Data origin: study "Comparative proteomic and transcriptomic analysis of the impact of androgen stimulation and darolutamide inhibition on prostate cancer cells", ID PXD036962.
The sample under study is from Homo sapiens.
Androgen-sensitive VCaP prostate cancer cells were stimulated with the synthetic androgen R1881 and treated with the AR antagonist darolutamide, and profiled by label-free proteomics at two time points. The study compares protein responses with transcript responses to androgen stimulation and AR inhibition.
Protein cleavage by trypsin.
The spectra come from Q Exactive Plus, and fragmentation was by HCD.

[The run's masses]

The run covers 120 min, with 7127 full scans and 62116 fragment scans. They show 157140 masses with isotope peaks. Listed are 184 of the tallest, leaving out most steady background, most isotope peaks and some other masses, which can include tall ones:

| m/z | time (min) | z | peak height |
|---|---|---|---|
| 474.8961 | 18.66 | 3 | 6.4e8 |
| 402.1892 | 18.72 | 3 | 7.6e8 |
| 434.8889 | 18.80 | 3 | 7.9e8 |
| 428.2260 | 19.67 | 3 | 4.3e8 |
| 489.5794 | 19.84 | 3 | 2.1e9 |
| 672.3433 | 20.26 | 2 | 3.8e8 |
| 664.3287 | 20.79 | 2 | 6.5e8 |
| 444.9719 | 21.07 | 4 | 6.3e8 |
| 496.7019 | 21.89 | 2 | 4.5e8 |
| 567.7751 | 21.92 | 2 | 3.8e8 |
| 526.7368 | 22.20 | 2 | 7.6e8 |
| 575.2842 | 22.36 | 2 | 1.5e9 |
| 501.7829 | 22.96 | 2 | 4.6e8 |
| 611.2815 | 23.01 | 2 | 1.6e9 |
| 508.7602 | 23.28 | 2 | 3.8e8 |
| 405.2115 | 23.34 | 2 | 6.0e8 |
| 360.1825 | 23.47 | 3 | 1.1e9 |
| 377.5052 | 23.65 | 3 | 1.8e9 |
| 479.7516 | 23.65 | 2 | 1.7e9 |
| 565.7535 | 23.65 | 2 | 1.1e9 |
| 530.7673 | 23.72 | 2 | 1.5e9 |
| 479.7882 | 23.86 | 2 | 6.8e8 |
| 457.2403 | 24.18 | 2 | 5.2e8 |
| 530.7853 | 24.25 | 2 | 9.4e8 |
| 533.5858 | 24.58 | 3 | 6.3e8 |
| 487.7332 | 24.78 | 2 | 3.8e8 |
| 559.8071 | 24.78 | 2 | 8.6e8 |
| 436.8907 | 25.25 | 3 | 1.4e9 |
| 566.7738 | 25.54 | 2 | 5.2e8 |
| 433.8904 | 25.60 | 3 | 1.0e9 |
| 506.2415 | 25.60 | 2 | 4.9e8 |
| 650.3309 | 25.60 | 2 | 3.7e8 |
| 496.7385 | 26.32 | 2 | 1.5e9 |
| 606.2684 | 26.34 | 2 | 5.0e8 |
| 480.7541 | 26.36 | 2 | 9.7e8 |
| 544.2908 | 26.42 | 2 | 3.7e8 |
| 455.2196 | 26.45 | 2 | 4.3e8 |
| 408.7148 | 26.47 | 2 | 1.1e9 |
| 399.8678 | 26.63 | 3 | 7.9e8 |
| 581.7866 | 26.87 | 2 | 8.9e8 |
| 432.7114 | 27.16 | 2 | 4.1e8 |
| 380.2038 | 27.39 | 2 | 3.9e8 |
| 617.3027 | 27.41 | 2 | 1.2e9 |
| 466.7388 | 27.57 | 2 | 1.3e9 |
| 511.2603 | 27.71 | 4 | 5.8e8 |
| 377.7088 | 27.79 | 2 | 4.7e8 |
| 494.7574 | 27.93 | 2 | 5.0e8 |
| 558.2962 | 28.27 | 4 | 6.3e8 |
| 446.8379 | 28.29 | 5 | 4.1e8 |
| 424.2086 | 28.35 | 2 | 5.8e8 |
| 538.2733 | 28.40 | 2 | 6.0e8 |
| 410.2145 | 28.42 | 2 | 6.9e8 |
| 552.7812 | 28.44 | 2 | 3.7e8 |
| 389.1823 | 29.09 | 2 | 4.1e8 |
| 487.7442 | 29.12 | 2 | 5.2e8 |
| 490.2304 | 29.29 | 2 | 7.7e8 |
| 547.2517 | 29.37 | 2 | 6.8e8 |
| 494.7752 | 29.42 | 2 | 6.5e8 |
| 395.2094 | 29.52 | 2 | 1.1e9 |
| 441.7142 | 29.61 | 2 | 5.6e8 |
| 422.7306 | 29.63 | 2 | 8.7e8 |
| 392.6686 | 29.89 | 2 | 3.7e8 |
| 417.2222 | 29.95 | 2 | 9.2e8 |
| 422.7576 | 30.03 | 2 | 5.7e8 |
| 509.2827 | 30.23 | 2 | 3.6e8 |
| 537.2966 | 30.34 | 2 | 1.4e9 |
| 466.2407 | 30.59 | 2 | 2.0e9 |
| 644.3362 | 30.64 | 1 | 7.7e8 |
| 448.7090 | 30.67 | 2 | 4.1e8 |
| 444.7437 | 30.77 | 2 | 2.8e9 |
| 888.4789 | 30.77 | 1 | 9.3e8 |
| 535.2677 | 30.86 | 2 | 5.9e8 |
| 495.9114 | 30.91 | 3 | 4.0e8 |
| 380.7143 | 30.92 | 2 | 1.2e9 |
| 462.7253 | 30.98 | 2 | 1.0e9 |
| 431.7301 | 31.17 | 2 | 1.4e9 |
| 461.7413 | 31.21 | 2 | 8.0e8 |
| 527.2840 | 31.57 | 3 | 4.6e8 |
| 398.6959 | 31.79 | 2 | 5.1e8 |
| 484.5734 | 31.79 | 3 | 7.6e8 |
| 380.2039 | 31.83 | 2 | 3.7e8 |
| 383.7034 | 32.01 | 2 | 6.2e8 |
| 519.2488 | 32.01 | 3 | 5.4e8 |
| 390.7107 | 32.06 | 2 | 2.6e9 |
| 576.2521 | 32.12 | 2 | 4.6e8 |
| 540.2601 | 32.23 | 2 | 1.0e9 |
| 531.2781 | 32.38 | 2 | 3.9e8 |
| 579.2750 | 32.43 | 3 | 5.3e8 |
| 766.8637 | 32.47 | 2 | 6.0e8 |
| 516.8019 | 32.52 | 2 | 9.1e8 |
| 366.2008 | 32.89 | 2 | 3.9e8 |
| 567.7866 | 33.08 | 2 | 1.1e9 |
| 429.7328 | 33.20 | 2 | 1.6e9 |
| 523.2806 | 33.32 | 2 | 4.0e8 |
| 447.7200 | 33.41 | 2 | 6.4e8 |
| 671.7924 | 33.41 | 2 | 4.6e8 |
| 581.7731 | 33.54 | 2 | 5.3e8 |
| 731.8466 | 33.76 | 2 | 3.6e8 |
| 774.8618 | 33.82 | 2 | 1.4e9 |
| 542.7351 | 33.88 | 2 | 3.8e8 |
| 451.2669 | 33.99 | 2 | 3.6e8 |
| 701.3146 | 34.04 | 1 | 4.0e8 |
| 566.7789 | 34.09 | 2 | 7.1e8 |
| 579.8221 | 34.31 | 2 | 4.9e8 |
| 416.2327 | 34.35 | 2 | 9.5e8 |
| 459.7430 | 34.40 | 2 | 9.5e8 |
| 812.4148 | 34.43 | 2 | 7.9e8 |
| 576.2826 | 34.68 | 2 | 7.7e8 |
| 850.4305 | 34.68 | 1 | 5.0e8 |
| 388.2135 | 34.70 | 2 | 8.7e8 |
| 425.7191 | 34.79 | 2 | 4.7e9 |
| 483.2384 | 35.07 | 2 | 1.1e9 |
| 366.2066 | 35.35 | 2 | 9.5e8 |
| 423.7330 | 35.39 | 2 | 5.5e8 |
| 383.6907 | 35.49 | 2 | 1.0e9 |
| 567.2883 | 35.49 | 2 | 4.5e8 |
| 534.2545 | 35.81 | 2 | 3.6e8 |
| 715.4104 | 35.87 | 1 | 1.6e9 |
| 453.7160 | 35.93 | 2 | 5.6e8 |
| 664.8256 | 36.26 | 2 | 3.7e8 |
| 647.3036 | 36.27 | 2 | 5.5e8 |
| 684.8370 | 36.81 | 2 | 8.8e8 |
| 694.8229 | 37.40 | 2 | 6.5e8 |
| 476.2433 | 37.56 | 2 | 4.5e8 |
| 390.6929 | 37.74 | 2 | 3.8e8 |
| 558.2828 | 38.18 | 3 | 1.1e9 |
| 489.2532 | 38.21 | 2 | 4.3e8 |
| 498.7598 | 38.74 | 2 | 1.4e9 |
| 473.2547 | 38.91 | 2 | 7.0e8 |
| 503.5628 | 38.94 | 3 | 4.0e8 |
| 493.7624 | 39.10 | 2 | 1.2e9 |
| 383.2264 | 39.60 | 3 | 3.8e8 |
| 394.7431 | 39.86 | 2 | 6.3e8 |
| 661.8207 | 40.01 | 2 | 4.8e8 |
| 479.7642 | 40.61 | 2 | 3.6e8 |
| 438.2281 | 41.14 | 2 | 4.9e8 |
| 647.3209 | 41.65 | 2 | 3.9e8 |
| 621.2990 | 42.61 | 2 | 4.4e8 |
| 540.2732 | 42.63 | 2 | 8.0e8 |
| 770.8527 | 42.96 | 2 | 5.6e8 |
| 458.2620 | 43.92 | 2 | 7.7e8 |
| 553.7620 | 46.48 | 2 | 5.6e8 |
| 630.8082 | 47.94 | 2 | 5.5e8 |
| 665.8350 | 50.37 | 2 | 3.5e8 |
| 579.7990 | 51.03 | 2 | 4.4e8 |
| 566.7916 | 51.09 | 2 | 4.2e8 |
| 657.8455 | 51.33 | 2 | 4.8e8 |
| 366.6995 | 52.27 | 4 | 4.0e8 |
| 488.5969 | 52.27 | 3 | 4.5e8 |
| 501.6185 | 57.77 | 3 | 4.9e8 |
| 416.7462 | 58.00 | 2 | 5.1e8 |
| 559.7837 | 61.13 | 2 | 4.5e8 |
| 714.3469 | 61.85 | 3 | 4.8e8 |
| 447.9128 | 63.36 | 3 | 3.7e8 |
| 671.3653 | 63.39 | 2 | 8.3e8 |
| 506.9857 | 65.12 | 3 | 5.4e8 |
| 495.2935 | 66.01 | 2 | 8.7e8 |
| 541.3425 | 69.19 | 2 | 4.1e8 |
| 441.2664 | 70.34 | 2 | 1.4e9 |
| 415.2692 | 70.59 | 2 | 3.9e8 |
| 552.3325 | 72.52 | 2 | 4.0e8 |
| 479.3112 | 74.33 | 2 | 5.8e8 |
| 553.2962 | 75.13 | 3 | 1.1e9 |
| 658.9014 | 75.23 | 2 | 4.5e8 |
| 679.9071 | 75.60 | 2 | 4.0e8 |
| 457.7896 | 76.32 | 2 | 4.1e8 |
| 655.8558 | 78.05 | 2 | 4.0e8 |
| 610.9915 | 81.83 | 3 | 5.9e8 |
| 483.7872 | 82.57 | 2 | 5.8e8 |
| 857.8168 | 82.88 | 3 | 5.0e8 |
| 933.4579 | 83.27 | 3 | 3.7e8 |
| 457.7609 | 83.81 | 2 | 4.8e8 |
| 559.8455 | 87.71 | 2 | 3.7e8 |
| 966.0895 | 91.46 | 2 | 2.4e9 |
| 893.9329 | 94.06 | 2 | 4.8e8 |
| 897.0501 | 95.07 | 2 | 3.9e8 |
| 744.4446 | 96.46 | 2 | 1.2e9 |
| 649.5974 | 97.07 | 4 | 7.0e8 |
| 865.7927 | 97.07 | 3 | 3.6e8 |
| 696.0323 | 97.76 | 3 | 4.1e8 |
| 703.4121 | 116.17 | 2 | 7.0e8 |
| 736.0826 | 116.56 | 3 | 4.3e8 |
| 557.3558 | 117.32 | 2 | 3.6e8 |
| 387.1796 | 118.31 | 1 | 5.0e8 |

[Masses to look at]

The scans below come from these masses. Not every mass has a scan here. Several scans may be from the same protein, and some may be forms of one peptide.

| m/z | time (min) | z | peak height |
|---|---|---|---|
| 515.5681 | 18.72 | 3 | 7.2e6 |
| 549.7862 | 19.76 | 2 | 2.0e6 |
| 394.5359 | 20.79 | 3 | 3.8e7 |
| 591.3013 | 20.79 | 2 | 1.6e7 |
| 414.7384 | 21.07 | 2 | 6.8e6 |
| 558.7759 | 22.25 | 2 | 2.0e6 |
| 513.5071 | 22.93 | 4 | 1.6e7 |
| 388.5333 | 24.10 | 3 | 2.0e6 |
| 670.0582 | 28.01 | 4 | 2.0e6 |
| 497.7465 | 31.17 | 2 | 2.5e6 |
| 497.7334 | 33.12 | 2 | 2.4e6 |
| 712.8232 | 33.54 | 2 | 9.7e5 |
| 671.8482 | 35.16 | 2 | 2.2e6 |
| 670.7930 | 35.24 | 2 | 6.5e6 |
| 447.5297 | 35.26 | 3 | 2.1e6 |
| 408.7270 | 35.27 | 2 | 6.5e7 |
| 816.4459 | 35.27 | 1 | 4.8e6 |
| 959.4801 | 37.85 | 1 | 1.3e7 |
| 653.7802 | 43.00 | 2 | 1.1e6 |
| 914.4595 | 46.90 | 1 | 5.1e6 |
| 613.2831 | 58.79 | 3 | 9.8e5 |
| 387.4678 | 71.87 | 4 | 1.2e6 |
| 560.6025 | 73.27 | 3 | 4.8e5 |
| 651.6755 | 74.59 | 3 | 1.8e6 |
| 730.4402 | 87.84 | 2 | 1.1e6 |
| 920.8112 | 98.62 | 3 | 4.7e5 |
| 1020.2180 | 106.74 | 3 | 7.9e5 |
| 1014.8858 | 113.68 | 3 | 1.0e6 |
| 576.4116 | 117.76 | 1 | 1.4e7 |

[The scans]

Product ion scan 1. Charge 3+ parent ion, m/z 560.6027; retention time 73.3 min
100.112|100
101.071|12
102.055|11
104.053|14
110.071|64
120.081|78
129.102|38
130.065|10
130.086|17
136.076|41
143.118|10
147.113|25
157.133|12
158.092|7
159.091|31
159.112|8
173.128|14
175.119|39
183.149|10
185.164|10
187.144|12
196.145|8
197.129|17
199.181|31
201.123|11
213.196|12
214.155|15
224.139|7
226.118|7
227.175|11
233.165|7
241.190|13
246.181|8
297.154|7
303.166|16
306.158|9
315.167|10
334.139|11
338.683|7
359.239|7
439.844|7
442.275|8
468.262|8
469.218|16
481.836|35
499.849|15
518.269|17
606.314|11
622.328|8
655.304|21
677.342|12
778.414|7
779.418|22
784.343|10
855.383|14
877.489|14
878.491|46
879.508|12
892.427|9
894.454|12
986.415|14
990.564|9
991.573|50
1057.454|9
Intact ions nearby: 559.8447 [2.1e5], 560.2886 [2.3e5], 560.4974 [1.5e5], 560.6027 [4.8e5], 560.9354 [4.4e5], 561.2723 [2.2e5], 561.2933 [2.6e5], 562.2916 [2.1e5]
Suggested sequence: QLIMHAMAEWYMR, 99%
Source protein: CCR4-NOT transcription complex subunit 1 (CNOT1, A5YKK6)
Peak identities:
| m/z | ion |
|---|---|
| 101.071 | a1 |
| 102.055 | Imm-E |
| 104.053 | Imm-M |
| 110.071 | Imm-H |
| 136.076 | Imm-Y |
| 158.092 | y1-NH3 |
| 159.091 | Imm-W |
| 175.119 | y1 |
| 214.155 | a2 |
| 224.139 | b2-H2O |
| 303.166 | b5-H2O++ |
| 306.158 | y2 |
| 338.683 | b6-H2O++ |
| 468.262 | b4-H2O |
| 469.218 | y3 |
| 606.314 | b5-NH3 |
| 655.304 | y4 |
| 677.342 | b6-NH3 |
| 784.343 | y5 |
| 855.383 | y6 |
| 986.415 | y7 |
| 1057.454 | y8 |

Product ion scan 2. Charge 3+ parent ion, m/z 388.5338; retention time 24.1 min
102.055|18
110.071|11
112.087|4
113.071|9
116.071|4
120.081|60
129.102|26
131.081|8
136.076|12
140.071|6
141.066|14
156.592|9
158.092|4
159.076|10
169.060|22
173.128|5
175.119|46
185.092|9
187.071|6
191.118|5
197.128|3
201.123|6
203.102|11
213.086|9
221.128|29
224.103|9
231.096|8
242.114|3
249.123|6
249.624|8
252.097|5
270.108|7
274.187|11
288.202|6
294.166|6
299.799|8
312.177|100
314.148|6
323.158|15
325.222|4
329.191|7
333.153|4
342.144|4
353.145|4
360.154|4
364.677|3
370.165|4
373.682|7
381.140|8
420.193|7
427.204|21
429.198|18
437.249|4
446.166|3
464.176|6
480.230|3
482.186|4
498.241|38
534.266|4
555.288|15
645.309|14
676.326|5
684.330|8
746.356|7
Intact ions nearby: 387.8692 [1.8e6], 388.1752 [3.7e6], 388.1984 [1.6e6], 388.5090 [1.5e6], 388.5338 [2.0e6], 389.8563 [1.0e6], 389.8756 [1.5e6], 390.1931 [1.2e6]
Suggested sequence: KPVDGDNYVR with an M+1 precursor, 65%; something unlisted, 35%
Source protein: Rapamycin-insensitive companion of mTOR (RICTOR, Q6R327), if the peptide is right
Peak identities:
| m/z | ion |
|---|---|
| 112.087 | Imm-R-NH3 |
| 136.076 | Imm-Y |
| 158.092 | y1-NH3 |
| 175.119 | y1 |
| 274.187 | y2 |
| 325.222 | b3 |
| 437.249 | y3 |
| 534.266 | y4-NH3 |

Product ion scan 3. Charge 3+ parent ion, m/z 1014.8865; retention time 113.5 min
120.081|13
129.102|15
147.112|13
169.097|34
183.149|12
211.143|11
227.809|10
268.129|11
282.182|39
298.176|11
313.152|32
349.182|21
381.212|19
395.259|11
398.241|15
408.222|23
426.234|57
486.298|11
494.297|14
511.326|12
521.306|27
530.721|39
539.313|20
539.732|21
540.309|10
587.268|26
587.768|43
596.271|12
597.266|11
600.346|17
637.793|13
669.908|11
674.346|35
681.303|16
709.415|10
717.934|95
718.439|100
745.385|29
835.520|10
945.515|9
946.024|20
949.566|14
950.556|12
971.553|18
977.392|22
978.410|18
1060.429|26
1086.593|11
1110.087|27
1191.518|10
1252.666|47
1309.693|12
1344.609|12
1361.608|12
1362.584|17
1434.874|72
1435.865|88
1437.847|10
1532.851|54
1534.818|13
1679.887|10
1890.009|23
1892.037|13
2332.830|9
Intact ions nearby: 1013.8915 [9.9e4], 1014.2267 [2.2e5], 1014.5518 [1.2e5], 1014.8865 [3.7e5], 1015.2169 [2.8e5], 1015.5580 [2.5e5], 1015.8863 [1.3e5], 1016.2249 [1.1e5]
Suggested sequence: GSPALLPSTPTMPLFPHVLDLLAPLDSSR, 90%
Source protein: Zinc finger CCCH domain-containing protein 7B (ZC3H7B, Q9UGR2)
Peak identities:
| m/z | ion |
|---|---|
| 120.081 | Imm-F |
| 282.182 | PAL internal |
| 298.176 | LPS internal |
| 313.152 | b4 |
| 349.182 | y3 |
| 398.241 | a5 |
| 408.222 | b5-H2O |
| 426.234 | b5 |
| 511.326 | a6 |
| 521.306 | b6-H2O |
| 539.313 | b6 |
| 600.346 | y11++ |
| 674.346 | y6 |
| 745.385 | y7 |
| 945.515 | y17++ |
| 946.024 | y17++ isotope |
| 971.553 | y9 |
| 1086.593 | y10 |
| 1110.087 | y20++ |
| 1252.666 | y23++ |
| 1532.851 | y14 |
| 1679.887 | y15 |

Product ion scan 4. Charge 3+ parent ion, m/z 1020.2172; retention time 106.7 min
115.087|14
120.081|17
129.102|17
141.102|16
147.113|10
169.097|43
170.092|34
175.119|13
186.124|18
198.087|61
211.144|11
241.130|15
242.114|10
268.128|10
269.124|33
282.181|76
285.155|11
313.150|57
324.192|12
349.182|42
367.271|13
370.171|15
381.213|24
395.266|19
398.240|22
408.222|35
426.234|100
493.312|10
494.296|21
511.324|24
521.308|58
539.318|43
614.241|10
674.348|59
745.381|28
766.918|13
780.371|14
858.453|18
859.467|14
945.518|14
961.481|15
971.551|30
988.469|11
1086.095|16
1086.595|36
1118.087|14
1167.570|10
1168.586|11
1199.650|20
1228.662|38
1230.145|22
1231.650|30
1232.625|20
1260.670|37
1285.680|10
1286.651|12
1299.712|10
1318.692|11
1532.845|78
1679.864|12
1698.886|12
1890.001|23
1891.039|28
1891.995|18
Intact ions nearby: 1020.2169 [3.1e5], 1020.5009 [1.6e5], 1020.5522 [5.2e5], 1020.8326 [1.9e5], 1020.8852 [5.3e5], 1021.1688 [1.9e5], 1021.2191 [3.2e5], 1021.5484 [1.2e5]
Compared with scan 3, this peptide measures about 15.99 Da heavier. Recurring here: scan 3's b6, y3, y6, y7, y9, y10, y14 and y17++. Shifted by that mass, divided by the ion's charge: that scan's y20++ to 1118.087, y23++ to 1260.670.
Suggested sequence: GSPALLPSTPTM(+15.99)PLFPHVLDLLAPLDSSR, 99%
Source protein: Zinc finger CCCH domain-containing protein 7B (ZC3H7B, Q9UGR2)
Peak identities:
| m/z | ion |
|---|---|
| 120.081 | Imm-F |
| 141.102 | PA-CO internal |
| 169.097 | PA internal |
| 175.119 | y1 |
| 211.144 | LP internal |
| 242.114 | b3 |
| 282.181 | PAL internal |
| 285.155 | a4 |
| 313.150 | b4 |
| 349.182 | y3 |
| 395.266 | PALL internal |
| 398.240 | a5 |
| 408.222 | b5-H2O |
| 426.234 | b5 |
| 511.324 | a6 |
| 521.308 | b6-H2O |
| 539.318 | b6 |
| 674.348 | y6 |
| 745.381 | y7 |
| 766.918 | y14++ |
| 858.453 | y8 |
| 945.518 | y17++ |
| 971.551 | y9 |
| 1086.095 | y20-CH4SO++ |
| 1086.595 | y10 |
| 1118.087 | y20++ |
| 1199.650 | y11 |
| 1228.662 | y23-CH4SO++ |
| 1260.670 | y23++ |
| 1532.845 | y14 |

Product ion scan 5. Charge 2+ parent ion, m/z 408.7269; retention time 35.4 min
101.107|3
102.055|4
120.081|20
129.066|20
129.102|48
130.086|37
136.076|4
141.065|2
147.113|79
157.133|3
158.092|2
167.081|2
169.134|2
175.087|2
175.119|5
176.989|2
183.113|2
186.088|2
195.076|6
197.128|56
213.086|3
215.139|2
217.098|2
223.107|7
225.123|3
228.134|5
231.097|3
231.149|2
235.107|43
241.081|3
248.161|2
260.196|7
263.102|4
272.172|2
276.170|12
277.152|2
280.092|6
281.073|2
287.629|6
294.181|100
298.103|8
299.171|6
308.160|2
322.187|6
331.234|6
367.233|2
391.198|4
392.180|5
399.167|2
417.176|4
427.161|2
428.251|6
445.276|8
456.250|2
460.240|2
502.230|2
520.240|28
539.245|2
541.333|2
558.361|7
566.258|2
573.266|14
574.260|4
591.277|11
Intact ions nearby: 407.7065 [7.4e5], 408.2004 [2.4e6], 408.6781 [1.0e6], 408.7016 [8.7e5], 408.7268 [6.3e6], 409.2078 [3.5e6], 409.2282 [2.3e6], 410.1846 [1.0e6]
Suggested sequence: EELNALK, 99%
Source protein: Leucine-rich repeat flightless-interacting protein 1 (LRRFIP1, Q32MZ4)
Peak identities:
| m/z | ion |
|---|---|
| 101.107 | Imm-K |
| 102.055 | a1 |
| 129.102 | y1-H2O |
| 130.086 | y1-NH3 |
| 147.113 | y1 |
| 231.097 | a2 |
| 241.081 | b2-H2O |
| 260.196 | y2 |
| 299.171 | LNA internal |
| 331.234 | y3 |
| 428.251 | y4-NH3 |
| 445.276 | y4 |
| 539.245 | b5-H2O |
| 541.333 | y5-NH3 |
| 558.361 | y5 |

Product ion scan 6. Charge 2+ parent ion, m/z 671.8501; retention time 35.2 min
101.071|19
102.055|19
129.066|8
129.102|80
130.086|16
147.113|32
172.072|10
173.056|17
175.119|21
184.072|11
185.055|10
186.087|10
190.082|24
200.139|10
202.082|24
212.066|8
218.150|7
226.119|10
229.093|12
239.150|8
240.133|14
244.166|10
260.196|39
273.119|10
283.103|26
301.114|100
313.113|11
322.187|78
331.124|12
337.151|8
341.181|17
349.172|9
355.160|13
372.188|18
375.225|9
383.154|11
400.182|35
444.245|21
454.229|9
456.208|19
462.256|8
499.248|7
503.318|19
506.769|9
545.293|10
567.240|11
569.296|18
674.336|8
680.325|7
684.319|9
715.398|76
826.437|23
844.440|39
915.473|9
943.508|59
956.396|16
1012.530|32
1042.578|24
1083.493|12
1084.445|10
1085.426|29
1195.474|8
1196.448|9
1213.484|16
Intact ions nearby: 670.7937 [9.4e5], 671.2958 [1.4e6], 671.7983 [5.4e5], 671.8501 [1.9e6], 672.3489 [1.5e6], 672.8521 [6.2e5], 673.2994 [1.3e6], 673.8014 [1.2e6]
Suggested sequence: N(+0.98)GQVVEPDKDLK, 95%
Source protein: Zinc finger CCCH domain-containing protein 7B (ZC3H7B, Q9UGR2)
Peak identities:
| m/z | ion |
|---|---|
| 101.071 | Imm-Q |
| 102.055 | Imm-E |
| 129.102 | y1-H2O |
| 130.086 | y1-NH3 |
| 147.113 | y1 |
| 173.056 | b2 |
| 186.087 | GQ internal |
| 260.196 | y2 |
| 273.119 | a3 |
| 283.103 | b3-H2O |
| 301.114 | b3 |
| 341.181 | PDK internal |
| 372.188 | a4 |
| 375.225 | y3 |
| 383.154 | b4-NH3 |
| 400.182 | b4 |
| 456.208 | PDKD internal |
| 499.248 | b5 |
| 503.318 | y4 |
| 569.296 | PDKDL internal |
| 715.398 | y6 |
| 826.437 | y7-H2O |
| 844.440 | y7 |
| 943.508 | y8 |
| 1042.578 | y9 |
| 1083.493 | b10 |

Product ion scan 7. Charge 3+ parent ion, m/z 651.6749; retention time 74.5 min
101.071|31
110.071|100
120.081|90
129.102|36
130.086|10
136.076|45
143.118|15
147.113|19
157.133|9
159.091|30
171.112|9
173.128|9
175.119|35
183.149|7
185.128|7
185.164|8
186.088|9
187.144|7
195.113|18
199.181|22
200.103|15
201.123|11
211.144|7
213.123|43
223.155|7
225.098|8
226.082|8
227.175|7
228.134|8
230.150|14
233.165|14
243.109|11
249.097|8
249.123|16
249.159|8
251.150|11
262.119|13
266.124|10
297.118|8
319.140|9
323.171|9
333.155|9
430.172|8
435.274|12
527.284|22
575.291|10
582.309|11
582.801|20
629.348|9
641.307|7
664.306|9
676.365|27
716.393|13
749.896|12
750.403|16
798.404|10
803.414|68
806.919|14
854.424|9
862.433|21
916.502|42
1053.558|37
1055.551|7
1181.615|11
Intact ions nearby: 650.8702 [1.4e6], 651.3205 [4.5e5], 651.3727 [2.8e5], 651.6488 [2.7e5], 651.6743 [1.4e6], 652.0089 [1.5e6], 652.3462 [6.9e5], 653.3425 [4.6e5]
Suggested sequence: no confident match

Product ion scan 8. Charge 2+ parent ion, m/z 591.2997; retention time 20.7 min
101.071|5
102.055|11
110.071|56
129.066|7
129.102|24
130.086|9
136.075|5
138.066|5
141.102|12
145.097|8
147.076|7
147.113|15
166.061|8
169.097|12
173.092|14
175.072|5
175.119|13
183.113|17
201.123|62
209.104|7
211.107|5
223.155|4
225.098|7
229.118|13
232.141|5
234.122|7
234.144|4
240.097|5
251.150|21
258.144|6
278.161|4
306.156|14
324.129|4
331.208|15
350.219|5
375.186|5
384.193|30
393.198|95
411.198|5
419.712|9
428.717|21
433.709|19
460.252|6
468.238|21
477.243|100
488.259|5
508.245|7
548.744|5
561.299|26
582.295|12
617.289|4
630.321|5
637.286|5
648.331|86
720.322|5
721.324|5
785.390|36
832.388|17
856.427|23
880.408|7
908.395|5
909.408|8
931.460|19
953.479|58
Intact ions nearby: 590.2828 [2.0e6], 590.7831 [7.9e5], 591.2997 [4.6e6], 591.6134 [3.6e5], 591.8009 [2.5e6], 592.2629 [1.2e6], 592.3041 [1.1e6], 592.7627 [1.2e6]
Suggested sequence: EVPAHSTEVGR, 99%
Source protein: Leucine-rich repeat flightless-interacting protein 1 (LRRFIP1, Q32MZ4)
Peak identities:
| m/z | ion |
|---|---|
| 102.055 | a1 |
| 110.071 | Imm-H |
| 141.102 | PA-CO internal |
| 169.097 | PA internal |
| 175.119 | y1 |
| 201.123 | a2 |
| 209.104 | AH internal |
| 211.107 | b2-H2O |
| 225.098 | HS internal |
| 229.118 | b2 |
| 232.141 | y2 |
| 306.156 | PAH internal |
| 331.208 | y3 |
| 384.193 | y7-H2O++ |
| 393.198 | y7++ |
| 419.712 | y8-H2O++ |
| 428.717 | y8++ |
| 460.252 | y4 |
| 468.238 | y9-H2O++ |
| 477.243 | y9++ |
| 561.299 | y5 |
| 582.295 | prec-H2O++ |
| 630.321 | y6-H2O |
| 648.331 | y6 |
| 785.390 | y7 |
| 856.427 | y8 |
| 953.479 | y9 |

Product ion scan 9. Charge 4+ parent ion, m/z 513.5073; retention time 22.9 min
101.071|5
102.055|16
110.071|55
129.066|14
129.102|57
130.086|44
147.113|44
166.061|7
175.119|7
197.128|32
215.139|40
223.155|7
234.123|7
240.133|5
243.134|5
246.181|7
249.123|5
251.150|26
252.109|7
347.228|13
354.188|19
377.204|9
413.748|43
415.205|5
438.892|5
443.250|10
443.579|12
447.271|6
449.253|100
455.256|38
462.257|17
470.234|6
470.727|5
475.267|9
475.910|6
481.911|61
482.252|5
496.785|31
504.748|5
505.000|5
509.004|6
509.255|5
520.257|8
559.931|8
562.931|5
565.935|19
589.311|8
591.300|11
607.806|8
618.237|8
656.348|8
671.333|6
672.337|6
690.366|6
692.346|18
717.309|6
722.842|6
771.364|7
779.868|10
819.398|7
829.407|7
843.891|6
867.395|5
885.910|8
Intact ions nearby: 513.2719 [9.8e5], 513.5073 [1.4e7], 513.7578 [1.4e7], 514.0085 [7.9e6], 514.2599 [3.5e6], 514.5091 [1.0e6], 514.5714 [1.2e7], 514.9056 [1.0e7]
Suggested sequence: EILHNTEKEQHTEDTVK, 99%
Source protein: Leucine-rich repeat flightless-interacting protein 1 (LRRFIP1, Q32MZ4)
Peak identities:
| m/z | ion |
|---|---|
| 101.071 | Imm-Q |
| 102.055 | a1 |
| 110.071 | Imm-H |
| 129.102 | y1-H2O |
| 130.086 | y1-NH3 |
| 147.113 | y1 |
| 215.139 | a2 |
| 223.155 | LH-CO internal |
| 243.134 | b2 |
| 246.181 | y2 |
| 251.150 | LH internal |
| 252.109 | HN internal |
| 347.228 | y3 |
| 415.205 | y7++ |
| 462.257 | y4 |
| 470.234 | y8-H2O++ |
| 470.727 | y8-NH3++ |
| 475.267 | b4-H2O |
| 509.004 | prec-H2O++++ |
| 509.255 | prec-NH3++++ |
| 520.257 | y13+++ |
| 565.935 | y14+++ |
| 589.311 | b5-H2O |
| 591.300 | y5 |
| 607.806 | y10++ |
| 671.333 | b11-H2O++ |
| 672.337 | y11++ |
| 690.366 | b6-H2O |
| 692.346 | y6 |
| 722.842 | y12++ |
| 771.364 | y13-NH3++ |
| 779.868 | y13++ |
| 819.398 | b7-H2O |
| 829.407 | y7 |
| 843.891 | b14-H2O++ |

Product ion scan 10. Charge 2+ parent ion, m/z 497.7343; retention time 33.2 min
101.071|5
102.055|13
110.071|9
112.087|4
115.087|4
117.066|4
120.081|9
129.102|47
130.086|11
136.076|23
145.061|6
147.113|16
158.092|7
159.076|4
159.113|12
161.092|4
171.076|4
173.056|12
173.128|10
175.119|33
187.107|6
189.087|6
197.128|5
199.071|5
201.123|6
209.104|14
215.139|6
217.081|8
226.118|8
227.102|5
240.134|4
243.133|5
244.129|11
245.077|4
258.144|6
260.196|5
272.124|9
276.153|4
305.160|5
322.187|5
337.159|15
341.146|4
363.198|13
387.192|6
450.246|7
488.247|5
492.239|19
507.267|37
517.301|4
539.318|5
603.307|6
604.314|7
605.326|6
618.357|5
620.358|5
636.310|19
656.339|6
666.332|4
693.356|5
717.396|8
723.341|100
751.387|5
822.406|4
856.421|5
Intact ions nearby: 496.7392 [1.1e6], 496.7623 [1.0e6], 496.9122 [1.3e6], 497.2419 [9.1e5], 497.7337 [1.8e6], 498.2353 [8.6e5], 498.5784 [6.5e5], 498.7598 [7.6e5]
Suggested sequence: DGVSEGQFR, 99%
Source protein: Protein argonaute-3 (AGO3, Q9H9G7)
Peak identities:
| m/z | ion |
|---|---|
| 101.071 | Imm-Q |
| 102.055 | Imm-E |
| 112.087 | Imm-R-NH3 |
| 120.081 | Imm-F |
| 145.061 | a2 |
| 158.092 | y1-NH3 |
| 159.113 | VS-CO internal |
| 173.056 | b2 |
| 175.119 | y1 |
| 187.107 | VS internal |
| 189.087 | SE-CO internal |
| 199.071 | SE-H2O internal |
| 217.081 | SE internal |
| 244.129 | a3 |
| 272.124 | b3 |
| 305.160 | y2-NH3 |
| 322.187 | y2 |
| 341.146 | b4-H2O |
| 450.246 | y3 |
| 507.267 | y4 |
| 636.310 | y5 |
| 723.341 | y6 |
| 822.406 | y7 |
Further peaks fit a co-eluting peptide: AHQITDESLESTR (3+, m/z 496.24): b2 209.104, b3 337.159, y3 363.198, y4 492.239, y5 605.326

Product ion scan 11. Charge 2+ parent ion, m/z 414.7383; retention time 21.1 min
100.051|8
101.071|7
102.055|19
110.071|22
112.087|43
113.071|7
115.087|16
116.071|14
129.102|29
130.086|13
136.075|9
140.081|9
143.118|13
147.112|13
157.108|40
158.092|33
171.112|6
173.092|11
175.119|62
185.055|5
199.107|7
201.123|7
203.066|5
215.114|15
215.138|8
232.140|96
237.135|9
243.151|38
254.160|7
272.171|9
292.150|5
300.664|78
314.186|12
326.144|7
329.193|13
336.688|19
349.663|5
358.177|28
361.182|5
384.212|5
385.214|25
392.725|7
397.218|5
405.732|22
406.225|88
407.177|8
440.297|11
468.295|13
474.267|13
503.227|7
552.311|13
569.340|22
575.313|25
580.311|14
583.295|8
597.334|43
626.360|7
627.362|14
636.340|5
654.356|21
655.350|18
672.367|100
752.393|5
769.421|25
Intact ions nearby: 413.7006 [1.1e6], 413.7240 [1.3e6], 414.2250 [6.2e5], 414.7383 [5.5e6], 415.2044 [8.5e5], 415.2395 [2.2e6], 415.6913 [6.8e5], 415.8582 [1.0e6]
Suggested sequence: RPTLEGR, 99%
Source protein: Midasin (MDN1, Q9NU22)
Peak identities:
| m/z | ion |
|---|---|
| 102.055 | Imm-E |
| 112.087 | Imm-R-NH3 |
| 157.108 | y1-H2O |
| 158.092 | y1-NH3 |
| 171.112 | PT-CO internal |
| 175.119 | y1 |
| 199.107 | PT internal |
| 215.114 | y2-NH3 |
| 215.138 | TL internal |
| 232.140 | y2 |
| 237.135 | b2-NH3 |
| 254.160 | b2 |
| 336.688 | y6++ |
| 361.182 | y3 |
| 405.732 | prec-H2O++ |
| 406.225 | prec-NH3++ |
| 440.297 | a4 |
| 468.295 | b4 |
| 474.267 | y4 |
| 569.340 | a5 |
| 575.313 | y5 |
| 580.311 | b5-NH3 |
| 597.334 | b5 |
| 626.360 | a6 |
| 636.340 | b6-H2O |
| 654.356 | b6 |
| 672.367 | y6 |

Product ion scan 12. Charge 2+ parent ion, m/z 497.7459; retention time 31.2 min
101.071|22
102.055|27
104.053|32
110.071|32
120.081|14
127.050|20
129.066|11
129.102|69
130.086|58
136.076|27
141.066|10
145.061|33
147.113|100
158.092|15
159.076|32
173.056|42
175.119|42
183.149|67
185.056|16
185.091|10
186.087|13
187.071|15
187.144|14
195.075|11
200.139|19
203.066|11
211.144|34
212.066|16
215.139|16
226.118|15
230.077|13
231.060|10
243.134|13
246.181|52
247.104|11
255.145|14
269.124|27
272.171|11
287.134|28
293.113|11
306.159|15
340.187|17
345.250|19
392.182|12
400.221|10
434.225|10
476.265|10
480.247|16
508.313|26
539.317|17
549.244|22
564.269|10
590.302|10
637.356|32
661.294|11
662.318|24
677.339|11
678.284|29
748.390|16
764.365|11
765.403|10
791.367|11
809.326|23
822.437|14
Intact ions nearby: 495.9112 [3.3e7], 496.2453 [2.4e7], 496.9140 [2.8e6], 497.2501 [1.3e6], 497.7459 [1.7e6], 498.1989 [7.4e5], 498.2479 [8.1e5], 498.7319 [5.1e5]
Suggested sequence: DGGQEYVVK, 99%
Source protein: Periplakin (PPL, O60437)
Peak identities:
| m/z | ion |
|---|---|
| 101.071 | Imm-Q |
| 102.055 | Imm-E |
| 129.102 | y1-H2O |
| 130.086 | y1-NH3 |
| 136.076 | Imm-Y |
| 145.061 | a2 |
| 147.113 | y1 |
| 173.056 | b2 |
| 212.066 | b3-H2O |
| 230.077 | b3 |
| 246.181 | y2 |
| 345.250 | y3 |
| 392.182 | EYV internal |
| 508.313 | y4 |
| 637.356 | y5 |
| 748.390 | y6-NH3 |
| 822.437 | y7 |

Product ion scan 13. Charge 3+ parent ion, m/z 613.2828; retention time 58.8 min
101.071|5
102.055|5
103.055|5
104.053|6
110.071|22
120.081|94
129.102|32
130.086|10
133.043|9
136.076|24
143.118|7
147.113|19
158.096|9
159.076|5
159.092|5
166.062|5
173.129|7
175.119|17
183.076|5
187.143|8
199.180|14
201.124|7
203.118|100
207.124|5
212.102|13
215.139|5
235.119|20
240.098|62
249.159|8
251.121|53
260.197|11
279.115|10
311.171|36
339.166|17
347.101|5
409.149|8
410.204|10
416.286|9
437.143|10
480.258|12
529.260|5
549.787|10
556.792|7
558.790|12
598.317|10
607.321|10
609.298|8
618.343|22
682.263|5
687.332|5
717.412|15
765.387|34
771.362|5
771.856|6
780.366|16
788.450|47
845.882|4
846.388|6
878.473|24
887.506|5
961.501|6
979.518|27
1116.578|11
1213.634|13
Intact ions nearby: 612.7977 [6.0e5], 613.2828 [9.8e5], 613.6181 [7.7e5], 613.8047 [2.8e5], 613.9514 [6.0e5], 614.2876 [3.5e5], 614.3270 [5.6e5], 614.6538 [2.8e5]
Suggested sequence: FMADC(+57.02)PHTIGVEFGTR, 99%
Source protein: Ras-related protein Rab-14 (RAB14, P61106)
Peak identities:
| m/z | ion |
|---|---|
| 102.055 | Imm-E |
| 104.053 | Imm-M |
| 110.071 | Imm-H |
| 120.081 | Imm-F |
| 133.043 | Imm-C(cam) |
| 159.076 | GT internal |
| 175.119 | y1 |
| 187.143 | TI-CO internal |
| 207.124 | PH-CO internal |
| 215.139 | TI internal |
| 235.119 | PH internal |
| 251.121 | a2 |
| 279.115 | b2 |
| 347.101 | ADC(+57.02) internal |
| 480.258 | y4 |
| 549.787 | y10-H2O++ |
| 558.790 | y10++ |
| 598.317 | y11-H2O++ |
| 607.321 | y11++ |
| 609.298 | y5 |
| 687.332 | y12++ |
| 765.387 | y7 |
| 771.362 | y14-H2O++ |
| 771.856 | y14-NH3++ |
| 780.366 | y14++ |
| 845.882 | y15++ |
| 846.388 | y15++ isotope |
| 878.473 | y8 |
| 961.501 | y9-H2O |
| 979.518 | y9 |
| 1116.578 | y10 |
| 1213.634 | y11 |

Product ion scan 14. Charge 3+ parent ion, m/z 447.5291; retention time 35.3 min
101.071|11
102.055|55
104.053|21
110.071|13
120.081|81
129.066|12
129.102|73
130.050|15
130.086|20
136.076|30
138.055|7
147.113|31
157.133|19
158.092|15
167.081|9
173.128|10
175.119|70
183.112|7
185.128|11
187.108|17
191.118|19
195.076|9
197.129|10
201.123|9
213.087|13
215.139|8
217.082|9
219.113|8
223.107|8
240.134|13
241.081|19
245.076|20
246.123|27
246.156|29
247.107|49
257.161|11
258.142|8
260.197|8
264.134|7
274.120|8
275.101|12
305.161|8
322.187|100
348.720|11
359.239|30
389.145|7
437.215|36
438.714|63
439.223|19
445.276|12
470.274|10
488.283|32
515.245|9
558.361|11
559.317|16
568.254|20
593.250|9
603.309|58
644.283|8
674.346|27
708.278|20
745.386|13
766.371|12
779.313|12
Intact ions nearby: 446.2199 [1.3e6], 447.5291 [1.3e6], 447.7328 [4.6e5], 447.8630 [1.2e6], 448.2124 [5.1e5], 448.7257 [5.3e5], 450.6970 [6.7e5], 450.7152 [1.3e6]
Suggested sequence: KQEEEEMDFR, 90%
Source protein: RAC-alpha serine/threonine-protein kinase (AKT1, P31749)
Peak identities:
| m/z | ion |
|---|---|
| 101.071 | Imm-Q |
| 102.055 | Imm-E |
| 104.053 | Imm-M |
| 120.081 | b2-H2O++ |
| 158.092 | y1-NH3 |
| 175.119 | y1 |
| 219.113 | y3++ |
| 240.134 | b2-NH3 |
| 257.161 | b2 |
| 305.161 | y2-NH3 |
| 322.187 | y2 |
| 437.215 | y3 |
| 515.245 | b4 |
| 568.254 | y4 |
| 644.283 | b5 |

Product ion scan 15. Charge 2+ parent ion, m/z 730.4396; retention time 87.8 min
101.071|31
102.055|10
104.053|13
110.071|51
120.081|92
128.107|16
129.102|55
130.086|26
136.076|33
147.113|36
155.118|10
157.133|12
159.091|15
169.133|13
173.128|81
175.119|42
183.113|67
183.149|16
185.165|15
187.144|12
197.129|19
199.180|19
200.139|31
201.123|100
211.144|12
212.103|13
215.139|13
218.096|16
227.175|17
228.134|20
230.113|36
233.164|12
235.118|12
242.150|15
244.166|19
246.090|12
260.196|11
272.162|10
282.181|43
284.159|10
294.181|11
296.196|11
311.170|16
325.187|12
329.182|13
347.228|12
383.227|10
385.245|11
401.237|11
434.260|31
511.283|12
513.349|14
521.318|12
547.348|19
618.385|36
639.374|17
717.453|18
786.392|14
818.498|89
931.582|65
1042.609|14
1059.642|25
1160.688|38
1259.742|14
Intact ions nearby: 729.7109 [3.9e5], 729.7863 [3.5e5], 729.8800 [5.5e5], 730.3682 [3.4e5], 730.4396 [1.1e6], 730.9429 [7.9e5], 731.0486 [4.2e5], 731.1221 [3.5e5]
Suggested sequence: VTVTQITVALSSLK, 99%
Source protein: Transmembrane protein 161B (TMEM161B, Q8NDZ6)
Peak identities:
| m/z | ion |
|---|---|
| 101.071 | Imm-Q |
| 129.102 | y1-H2O |
| 130.086 | y1-NH3 |
| 147.113 | y1 |
| 173.128 | a2 |
| 183.113 | b2-H2O |
| 187.144 | IT-CO internal |
| 197.129 | IT-H2O internal |
| 201.123 | b2 |
| 212.103 | TQ-H2O internal |
| 215.139 | IT internal |
| 230.113 | TQ internal |
| 242.150 | QI internal |
| 260.196 | y2 |
| 272.162 | TVA internal |
| 282.181 | b3-H2O |
| 311.170 | VTQ-H2O internal |
| 329.182 | VTQ internal |
| 347.228 | y3 |
| 383.227 | b4-H2O |
| 385.245 | ITVA internal |
| 401.237 | b4 |
| 434.260 | y4 |
| 511.283 | b5-H2O |
| 521.318 | y10-H2O++ |
| 547.348 | y5 |
| 618.385 | y6 |
| 717.453 | y7 |
| 818.498 | y8 |
| 931.582 | y9 |
| 1042.609 | y10-NH3 |
| 1059.642 | y10 |
| 1160.688 | y11 |
| 1259.742 | y12 |

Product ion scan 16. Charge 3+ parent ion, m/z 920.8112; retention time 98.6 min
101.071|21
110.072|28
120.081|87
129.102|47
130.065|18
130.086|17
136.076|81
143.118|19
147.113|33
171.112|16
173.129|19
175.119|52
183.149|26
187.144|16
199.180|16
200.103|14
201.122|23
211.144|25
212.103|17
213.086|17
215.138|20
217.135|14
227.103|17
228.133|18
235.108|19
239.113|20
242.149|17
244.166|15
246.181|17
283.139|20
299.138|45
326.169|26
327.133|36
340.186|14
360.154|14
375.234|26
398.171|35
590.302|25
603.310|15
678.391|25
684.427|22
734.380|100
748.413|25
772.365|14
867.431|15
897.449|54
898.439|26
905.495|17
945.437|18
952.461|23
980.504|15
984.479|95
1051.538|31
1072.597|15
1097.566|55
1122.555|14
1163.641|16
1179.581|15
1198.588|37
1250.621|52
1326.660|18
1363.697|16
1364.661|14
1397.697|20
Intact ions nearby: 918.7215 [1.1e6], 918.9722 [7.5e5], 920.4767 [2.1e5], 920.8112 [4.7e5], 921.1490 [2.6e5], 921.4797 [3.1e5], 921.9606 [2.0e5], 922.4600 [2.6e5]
Suggested sequence: THVNLLC(+57.02)GGVAGAIAQTISYPFDVTR, 99%
Source protein: Solute carrier family 25 member 16 (SLC25A16, P16260)
Peak identities:
| m/z | ion |
|---|---|
| 101.071 | Imm-Q |
| 110.072 | Imm-H |
| 120.081 | Imm-F |
| 136.076 | Imm-Y |
| 143.118 | VA-CO internal |
| 171.112 | VA internal |
| 173.129 | IS-CO internal |
| 175.119 | y1 |
| 187.144 | TI-CO internal |
| 200.103 | AQ internal |
| 201.122 | IS internal |
| 215.138 | TI internal |
| 228.133 | NL internal |
| 239.113 | b2 |
| 242.149 | GAI internal |
| 360.154 | PFD internal |
| 375.234 | y3 |
| 590.302 | b12++ |
| 678.391 | b6 |
| 734.380 | y6 |
| 897.449 | y7 |
| 952.461 | b9 |
| 984.479 | y8 |
| 1051.538 | b10 |
| 1097.566 | y9 |
| 1122.555 | b11 |
| 1179.581 | b12 |
| 1198.588 | y10 |
| 1250.621 | b13 |
| 1326.660 | y11 |
| 1363.697 | b14 |
| 1397.697 | y12 |

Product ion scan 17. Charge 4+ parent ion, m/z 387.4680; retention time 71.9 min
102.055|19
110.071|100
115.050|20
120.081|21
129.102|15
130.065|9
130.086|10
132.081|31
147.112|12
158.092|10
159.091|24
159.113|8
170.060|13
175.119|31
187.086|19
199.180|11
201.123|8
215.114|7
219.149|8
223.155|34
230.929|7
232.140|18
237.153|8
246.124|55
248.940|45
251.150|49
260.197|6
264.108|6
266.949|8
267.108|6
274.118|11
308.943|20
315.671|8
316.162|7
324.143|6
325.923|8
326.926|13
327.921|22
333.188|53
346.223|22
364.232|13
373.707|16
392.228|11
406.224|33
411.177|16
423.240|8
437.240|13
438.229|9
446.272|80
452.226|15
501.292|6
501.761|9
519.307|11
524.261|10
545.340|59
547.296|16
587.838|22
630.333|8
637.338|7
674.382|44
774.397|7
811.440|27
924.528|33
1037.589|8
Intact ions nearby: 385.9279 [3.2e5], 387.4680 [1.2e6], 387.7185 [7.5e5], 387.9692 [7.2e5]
Suggested sequence: VSWHLLHEVLTGR, 99%
Source protein: Protein argonaute-3 (AGO3, Q9H9G7)
Peak identities:
| m/z | ion |
|---|---|
| 102.055 | Imm-E |
| 110.071 | Imm-H |
| 158.092 | y1-NH3 |
| 159.091 | Imm-W |
| 159.113 | a2 |
| 175.119 | y1 |
| 215.114 | y2-NH3 |
| 223.155 | HL-CO internal |
| 232.140 | y2 |
| 246.124 | SW-CO internal |
| 251.150 | HL internal |
| 267.108 | HE internal |
| 274.118 | SW internal |
| 316.162 | y3-NH3 |
| 324.143 | WH internal |
| 333.188 | y3 |
| 364.232 | HLL internal |
| 392.228 | y10+++ |
| 406.224 | y7++ |
| 411.177 | SWH internal |
| 437.240 | b7++ |
| 446.272 | y4 |
| 501.292 | HLLH internal |
| 501.761 | b8++ |
| 519.307 | y9++ |
| 524.261 | SWHL internal |
| 545.340 | y5 |
| 587.838 | y10++ |
| 674.382 | y6 |
| 811.440 | y7 |
| 924.528 | y8 |

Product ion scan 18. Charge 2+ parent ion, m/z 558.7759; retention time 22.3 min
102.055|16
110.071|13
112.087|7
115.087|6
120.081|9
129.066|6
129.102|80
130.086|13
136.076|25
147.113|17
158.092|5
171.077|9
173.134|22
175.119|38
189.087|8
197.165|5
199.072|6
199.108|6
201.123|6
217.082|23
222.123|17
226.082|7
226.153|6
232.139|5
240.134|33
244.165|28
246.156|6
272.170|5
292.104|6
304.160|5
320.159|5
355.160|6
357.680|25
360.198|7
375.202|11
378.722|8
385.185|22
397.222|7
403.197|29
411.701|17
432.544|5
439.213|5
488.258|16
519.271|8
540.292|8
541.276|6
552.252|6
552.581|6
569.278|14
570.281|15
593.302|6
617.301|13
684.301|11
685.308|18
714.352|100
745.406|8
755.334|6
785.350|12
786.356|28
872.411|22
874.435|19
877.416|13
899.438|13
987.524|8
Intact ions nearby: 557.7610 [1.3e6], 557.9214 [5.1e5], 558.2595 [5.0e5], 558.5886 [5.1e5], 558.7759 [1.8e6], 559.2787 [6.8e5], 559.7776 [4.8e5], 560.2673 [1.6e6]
Suggested sequence: (-17.03)-QKYPEQQGR, 99%
Source protein: Retinoic acid receptor RXR-beta (RXRB, P28702)
Peak identities:
| m/z | ion |
|---|---|
| 102.055 | Imm-E |
| 112.087 | Imm-R-NH3 |
| 136.076 | Imm-Y |
| 158.092 | y1-NH3 |
| 175.119 | y1 |
| 222.123 | b2-H2O |
| 232.139 | y2 |
| 240.134 | b2 |
| 355.160 | PEQ internal |
| 357.680 | y6++ |
| 360.198 | y3 |
| 375.202 | a3 |
| 385.185 | b3-H2O |
| 403.197 | b3 |
| 439.213 | y7++ |
| 488.258 | y4 |
| 617.301 | y5 |
| 714.352 | y6 |
| 877.416 | y7 |

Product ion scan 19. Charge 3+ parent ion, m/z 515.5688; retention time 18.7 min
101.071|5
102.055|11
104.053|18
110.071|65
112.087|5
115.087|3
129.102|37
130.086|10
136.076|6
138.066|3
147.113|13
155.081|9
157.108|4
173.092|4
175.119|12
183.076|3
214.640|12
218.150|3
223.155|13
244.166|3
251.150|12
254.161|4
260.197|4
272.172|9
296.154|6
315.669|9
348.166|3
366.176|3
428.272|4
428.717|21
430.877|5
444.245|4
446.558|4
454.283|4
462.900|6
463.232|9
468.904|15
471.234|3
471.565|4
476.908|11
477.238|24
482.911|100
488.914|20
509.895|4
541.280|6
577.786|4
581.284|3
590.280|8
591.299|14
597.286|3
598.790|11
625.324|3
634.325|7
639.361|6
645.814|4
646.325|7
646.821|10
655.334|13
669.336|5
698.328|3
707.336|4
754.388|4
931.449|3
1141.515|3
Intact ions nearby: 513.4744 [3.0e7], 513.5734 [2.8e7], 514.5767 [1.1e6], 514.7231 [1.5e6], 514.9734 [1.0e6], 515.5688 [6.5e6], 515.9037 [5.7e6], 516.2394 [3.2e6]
Suggested sequence: MGSKEEEN(+0.98)GQGHLK, 85%; something unlisted, 15%
Source protein: Phosphorylated adapter RNA export protein (PHAX, Q9H814)
Peak identities:
| m/z | ion |
|---|---|
| 101.071 | Imm-Q |
| 102.055 | Imm-E |
| 104.053 | Imm-M |
| 110.071 | Imm-H |
| 129.102 | y1-H2O |
| 130.086 | y1-NH3 |
| 147.113 | y1 |
| 260.197 | y2 |
| 454.283 | y4 |
| 509.895 | prec-NH3+++ |
| 639.361 | y6 |
| 698.328 | y13-H2O++ |
| 707.336 | y13++ |
| 754.388 | y7 |
| 1141.515 | y10 |

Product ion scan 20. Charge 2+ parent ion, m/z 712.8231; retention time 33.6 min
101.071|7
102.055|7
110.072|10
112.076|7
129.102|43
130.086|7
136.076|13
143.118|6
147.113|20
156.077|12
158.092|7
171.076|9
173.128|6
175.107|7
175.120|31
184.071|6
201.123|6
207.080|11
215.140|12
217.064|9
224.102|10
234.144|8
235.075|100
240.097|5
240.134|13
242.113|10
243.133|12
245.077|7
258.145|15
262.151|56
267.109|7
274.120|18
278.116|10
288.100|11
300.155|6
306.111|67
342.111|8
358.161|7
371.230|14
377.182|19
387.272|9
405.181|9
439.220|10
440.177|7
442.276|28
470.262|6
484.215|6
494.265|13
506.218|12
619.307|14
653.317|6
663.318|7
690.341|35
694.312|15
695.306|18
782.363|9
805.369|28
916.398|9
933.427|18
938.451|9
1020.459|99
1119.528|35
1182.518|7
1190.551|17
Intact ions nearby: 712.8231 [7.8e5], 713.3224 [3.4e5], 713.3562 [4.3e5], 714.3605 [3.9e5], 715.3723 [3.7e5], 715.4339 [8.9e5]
Suggested sequence: M(+15.99)SAVSQDAIEDSR, 99%
Source protein: Ubiquitin carboxyl-terminal hydrolase 36 (USP36, Q9P275)
Peak identities:
| m/z | ion |
|---|---|
| 101.071 | Imm-Q |
| 102.055 | Imm-E |
| 158.092 | y1-NH3 |
| 171.076 | b2-CH4SO |
| 175.120 | y1 |
| 207.080 | a2 |
| 215.140 | IE-CO internal |
| 217.064 | b2-H2O |
| 235.075 | b2 |
| 240.134 | SAV-H2O internal |
| 242.113 | b3-CH4SO |
| 243.133 | IE internal |
| 245.077 | ED internal |
| 258.145 | SAV internal |
| 262.151 | y2 |
| 278.116 | a3 |
| 288.100 | b3-H2O |
| 300.155 | DAI internal |
| 306.111 | b3 |
| 358.161 | IED internal |
| 377.182 | y3 |
| 405.181 | b4 |
| 506.218 | y4 |
| 619.307 | y5 |
| 690.341 | y6 |
| 805.369 | y7 |
| 916.398 | y8-NH3 |
| 933.427 | y8 |
| 1020.459 | y9 |
| 1119.528 | y10 |
| 1190.551 | y11 |

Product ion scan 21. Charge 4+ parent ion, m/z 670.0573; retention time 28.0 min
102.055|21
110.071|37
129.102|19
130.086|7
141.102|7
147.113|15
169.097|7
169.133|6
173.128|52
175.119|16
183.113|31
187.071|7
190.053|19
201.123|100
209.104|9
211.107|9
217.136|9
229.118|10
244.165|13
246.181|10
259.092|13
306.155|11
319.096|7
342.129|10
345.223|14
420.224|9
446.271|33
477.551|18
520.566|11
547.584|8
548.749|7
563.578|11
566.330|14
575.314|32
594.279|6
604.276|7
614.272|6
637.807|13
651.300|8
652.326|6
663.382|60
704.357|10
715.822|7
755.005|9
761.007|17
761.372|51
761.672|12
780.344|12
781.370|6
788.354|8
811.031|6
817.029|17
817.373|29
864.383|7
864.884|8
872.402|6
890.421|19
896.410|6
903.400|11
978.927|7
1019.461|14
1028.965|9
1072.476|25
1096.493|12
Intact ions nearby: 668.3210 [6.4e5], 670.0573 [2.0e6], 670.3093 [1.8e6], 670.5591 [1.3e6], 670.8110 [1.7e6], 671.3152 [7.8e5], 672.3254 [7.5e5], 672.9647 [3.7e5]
Suggested sequence: EVPAHSTEVGRDHNEEEGEETGLR, 99%
Source protein: Leucine-rich repeat flightless-interacting protein 1 (LRRFIP1, Q32MZ4)
Peak identities:
| m/z | ion |
|---|---|
| 102.055 | a1 |
| 110.071 | Imm-H |
| 141.102 | PA-CO internal |
| 169.097 | PA internal |
| 175.119 | y1 |
| 187.071 | EG internal |
| 201.123 | a2 |
| 209.104 | AH internal |
| 211.107 | b2-H2O |
| 229.118 | b2 |
| 259.092 | EE internal |
| 306.155 | PAH internal |
| 345.223 | y3 |
| 446.271 | y4 |
| 575.314 | y5 |
| 704.357 | y6 |
| 761.007 | y20+++ |
| 761.372 | y7 |
| 817.029 | y22+++ |
| 864.383 | y15++ |
| 864.884 | y15++ isotope |
| 872.402 | y8-H2O |
| 890.421 | y8 |
| 978.927 | b18-NH3++ |
| 1019.461 | y9 |
| 1028.965 | y18++ |
| 1072.476 | y19++ |

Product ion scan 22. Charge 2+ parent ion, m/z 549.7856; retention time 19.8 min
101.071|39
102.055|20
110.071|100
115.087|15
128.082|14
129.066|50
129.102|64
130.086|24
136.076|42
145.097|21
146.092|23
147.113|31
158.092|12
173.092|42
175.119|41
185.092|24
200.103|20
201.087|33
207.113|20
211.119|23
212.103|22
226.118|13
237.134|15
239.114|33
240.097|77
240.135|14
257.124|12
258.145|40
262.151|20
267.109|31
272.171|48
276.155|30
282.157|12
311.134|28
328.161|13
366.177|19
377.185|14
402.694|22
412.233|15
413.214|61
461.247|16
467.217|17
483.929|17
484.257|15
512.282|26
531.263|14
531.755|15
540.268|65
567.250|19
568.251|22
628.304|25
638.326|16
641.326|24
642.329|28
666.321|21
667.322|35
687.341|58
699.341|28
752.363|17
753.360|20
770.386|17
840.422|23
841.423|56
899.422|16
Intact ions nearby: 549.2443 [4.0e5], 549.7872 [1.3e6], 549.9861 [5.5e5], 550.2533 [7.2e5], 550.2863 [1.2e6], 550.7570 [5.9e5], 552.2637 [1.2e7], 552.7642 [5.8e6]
Suggested sequence: (+42.01)-AAARPEAQSR, 99%
Source protein: Zinc finger protein 784 (ZNF784, Q8NCA9)
Peak identities:
| m/z | ion |
|---|---|
| 101.071 | Imm-Q |
| 102.055 | Imm-E |
| 158.092 | y1-NH3 |
| 175.119 | y1 |
| 185.092 | b2 |
| 262.151 | y2 |
| 412.233 | b4 |
| 461.247 | y4 |
| 484.257 | y9-H2O++ |
| 638.326 | b6 |
| 687.341 | y6 |

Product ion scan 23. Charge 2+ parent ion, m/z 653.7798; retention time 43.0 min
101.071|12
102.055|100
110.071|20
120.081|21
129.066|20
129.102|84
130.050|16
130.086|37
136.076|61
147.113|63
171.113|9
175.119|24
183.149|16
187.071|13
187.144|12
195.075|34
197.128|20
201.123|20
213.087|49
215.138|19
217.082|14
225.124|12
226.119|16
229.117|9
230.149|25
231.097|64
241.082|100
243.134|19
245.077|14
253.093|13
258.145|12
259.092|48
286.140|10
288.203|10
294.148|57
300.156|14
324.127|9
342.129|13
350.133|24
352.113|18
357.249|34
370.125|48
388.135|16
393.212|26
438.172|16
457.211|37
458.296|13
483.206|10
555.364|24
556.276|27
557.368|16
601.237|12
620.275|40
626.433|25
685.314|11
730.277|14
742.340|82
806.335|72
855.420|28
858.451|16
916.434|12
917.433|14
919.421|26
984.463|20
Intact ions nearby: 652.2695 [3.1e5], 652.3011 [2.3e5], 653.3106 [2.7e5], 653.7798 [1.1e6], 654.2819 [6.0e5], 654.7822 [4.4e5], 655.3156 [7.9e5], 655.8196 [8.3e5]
Suggested sequence: EEELGEYYM(+15.99)K, 99%
Source protein: Transcription elongation factor SPT5 (SUPT5H, O00267)
Peak identities:
| m/z | ion |
|---|---|
| 102.055 | a1 |
| 129.102 | y1-H2O |
| 130.086 | y1-NH3 |
| 136.076 | Imm-Y |
| 147.113 | y1 |
| 171.113 | LG internal |
| 187.071 | GE internal |
| 215.138 | EL-CO internal |
| 225.124 | EL-H2O internal |
| 230.149 | y2-CH4SO |
| 231.097 | a2 |
| 241.082 | b2-H2O |
| 243.134 | EL internal |
| 259.092 | b2 |
| 294.148 | y2 |
| 300.156 | ELG internal |
| 350.133 | GEY internal |
| 370.125 | b3-H2O |
| 388.135 | b3 |
| 393.212 | y3-CH4SO |
| 457.211 | y3 |
| 483.206 | b4-H2O |
| 556.276 | y4-CH4SO |
| 620.275 | y4 |
| 685.314 | y5-CH4SO |
| 742.340 | y6-CH4SO |
| 806.335 | y6 |
| 855.420 | y7-CH4SO |
| 919.421 | y7 |
| 984.463 | y8-CH4SO |
Further peaks fit a co-eluting peptide: DHANYEEDENGDITPIK (3+, m/z 653.96): b2 253.093, y3 357.249, b4 438.172, y4 458.296, b5 601.237, b6 730.277

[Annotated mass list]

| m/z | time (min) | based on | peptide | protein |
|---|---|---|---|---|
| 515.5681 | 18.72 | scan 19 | MGSKEEEN(+0.98)GQGHLK | PHAX |
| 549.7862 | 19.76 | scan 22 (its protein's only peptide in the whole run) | (+42.01)-AAARPEAQSR | ZNF784 (rests on one peptide) |
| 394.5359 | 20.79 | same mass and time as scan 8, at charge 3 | EVPAHSTEVGR | LRRFIP1 |
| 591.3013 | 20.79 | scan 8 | EVPAHSTEVGR | LRRFIP1 |
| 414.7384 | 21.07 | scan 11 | RPTLEGR | MDN1 |
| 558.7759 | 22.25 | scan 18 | (-17.03)-QKYPEQQGR | RXRB |
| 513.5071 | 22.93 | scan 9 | EILHNTEKEQHTEDTVK | LRRFIP1 |
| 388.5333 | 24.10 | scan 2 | KPVDGDNYVR with an M+1 precursor (uncertain) | RICTOR, if the peptide is right |
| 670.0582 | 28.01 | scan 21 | EVPAHSTEVGRDHNEEEGEETGLR | LRRFIP1 |
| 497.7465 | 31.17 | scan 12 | DGGQEYVVK | PPL |
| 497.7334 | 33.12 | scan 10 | DGVSEGQFR | AGO3 |
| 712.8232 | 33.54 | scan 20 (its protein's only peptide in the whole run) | M(+15.99)SAVSQDAIEDSR | USP36 (rests on one peptide) |
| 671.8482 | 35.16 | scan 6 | N(+0.98)GQVVEPDKDLK | ZC3H7B |
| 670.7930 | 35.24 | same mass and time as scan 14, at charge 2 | KQEEEEMDFR | AKT1 |
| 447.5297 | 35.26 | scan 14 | KQEEEEMDFR | AKT1 |
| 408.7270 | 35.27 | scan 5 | EELNALK | LRRFIP1 |
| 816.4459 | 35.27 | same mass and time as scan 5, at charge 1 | EELNALK | LRRFIP1 |
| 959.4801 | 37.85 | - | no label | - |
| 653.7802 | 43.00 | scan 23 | EEELGEYYM(+15.99)K | SUPT5H |
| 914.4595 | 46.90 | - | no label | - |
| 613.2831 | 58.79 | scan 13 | FMADC(+57.02)PHTIGVEFGTR | RAB14 |
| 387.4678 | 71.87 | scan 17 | VSWHLLHEVLTGR | AGO3 |
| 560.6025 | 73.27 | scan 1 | QLIMHAMAEWYMR | CNOT1 |
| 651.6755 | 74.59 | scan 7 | no label | - |
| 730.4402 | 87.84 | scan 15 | VTVTQITVALSSLK | TMEM161B |
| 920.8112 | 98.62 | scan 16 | THVNLLC(+57.02)GGVAGAIAQTISYPFDVTR | SLC25A16 |
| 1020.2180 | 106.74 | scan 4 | GSPALLPSTPTM(+15.99)PLFPHVLDLLAPLDSSR | ZC3H7B |
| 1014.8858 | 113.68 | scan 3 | GSPALLPSTPTMPLFPHVLDLLAPLDSSR | ZC3H7B |
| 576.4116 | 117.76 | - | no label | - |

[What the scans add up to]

- Scans 3, 4 and 6: 2 peptides of Zinc finger CCCH domain-containing protein 7B (ZC3H7B, Q9UGR2). These scans cover residues 216-244 and 703-714 of its 977 residues.
- Scans 5, 8, 9 and 21: 4 peptides of Leucine-rich repeat flightless-interacting protein 1 (LRRFIP1, Q32MZ4). These scans cover residues 283-289, 316-332 and 486-509 of its 808 residues.
- Scans 10 and 17: 2 peptides of Protein argonaute-3 (AGO3, Q9H9G7). These scans cover residues 131-143 and 670-678 of its 860 residues.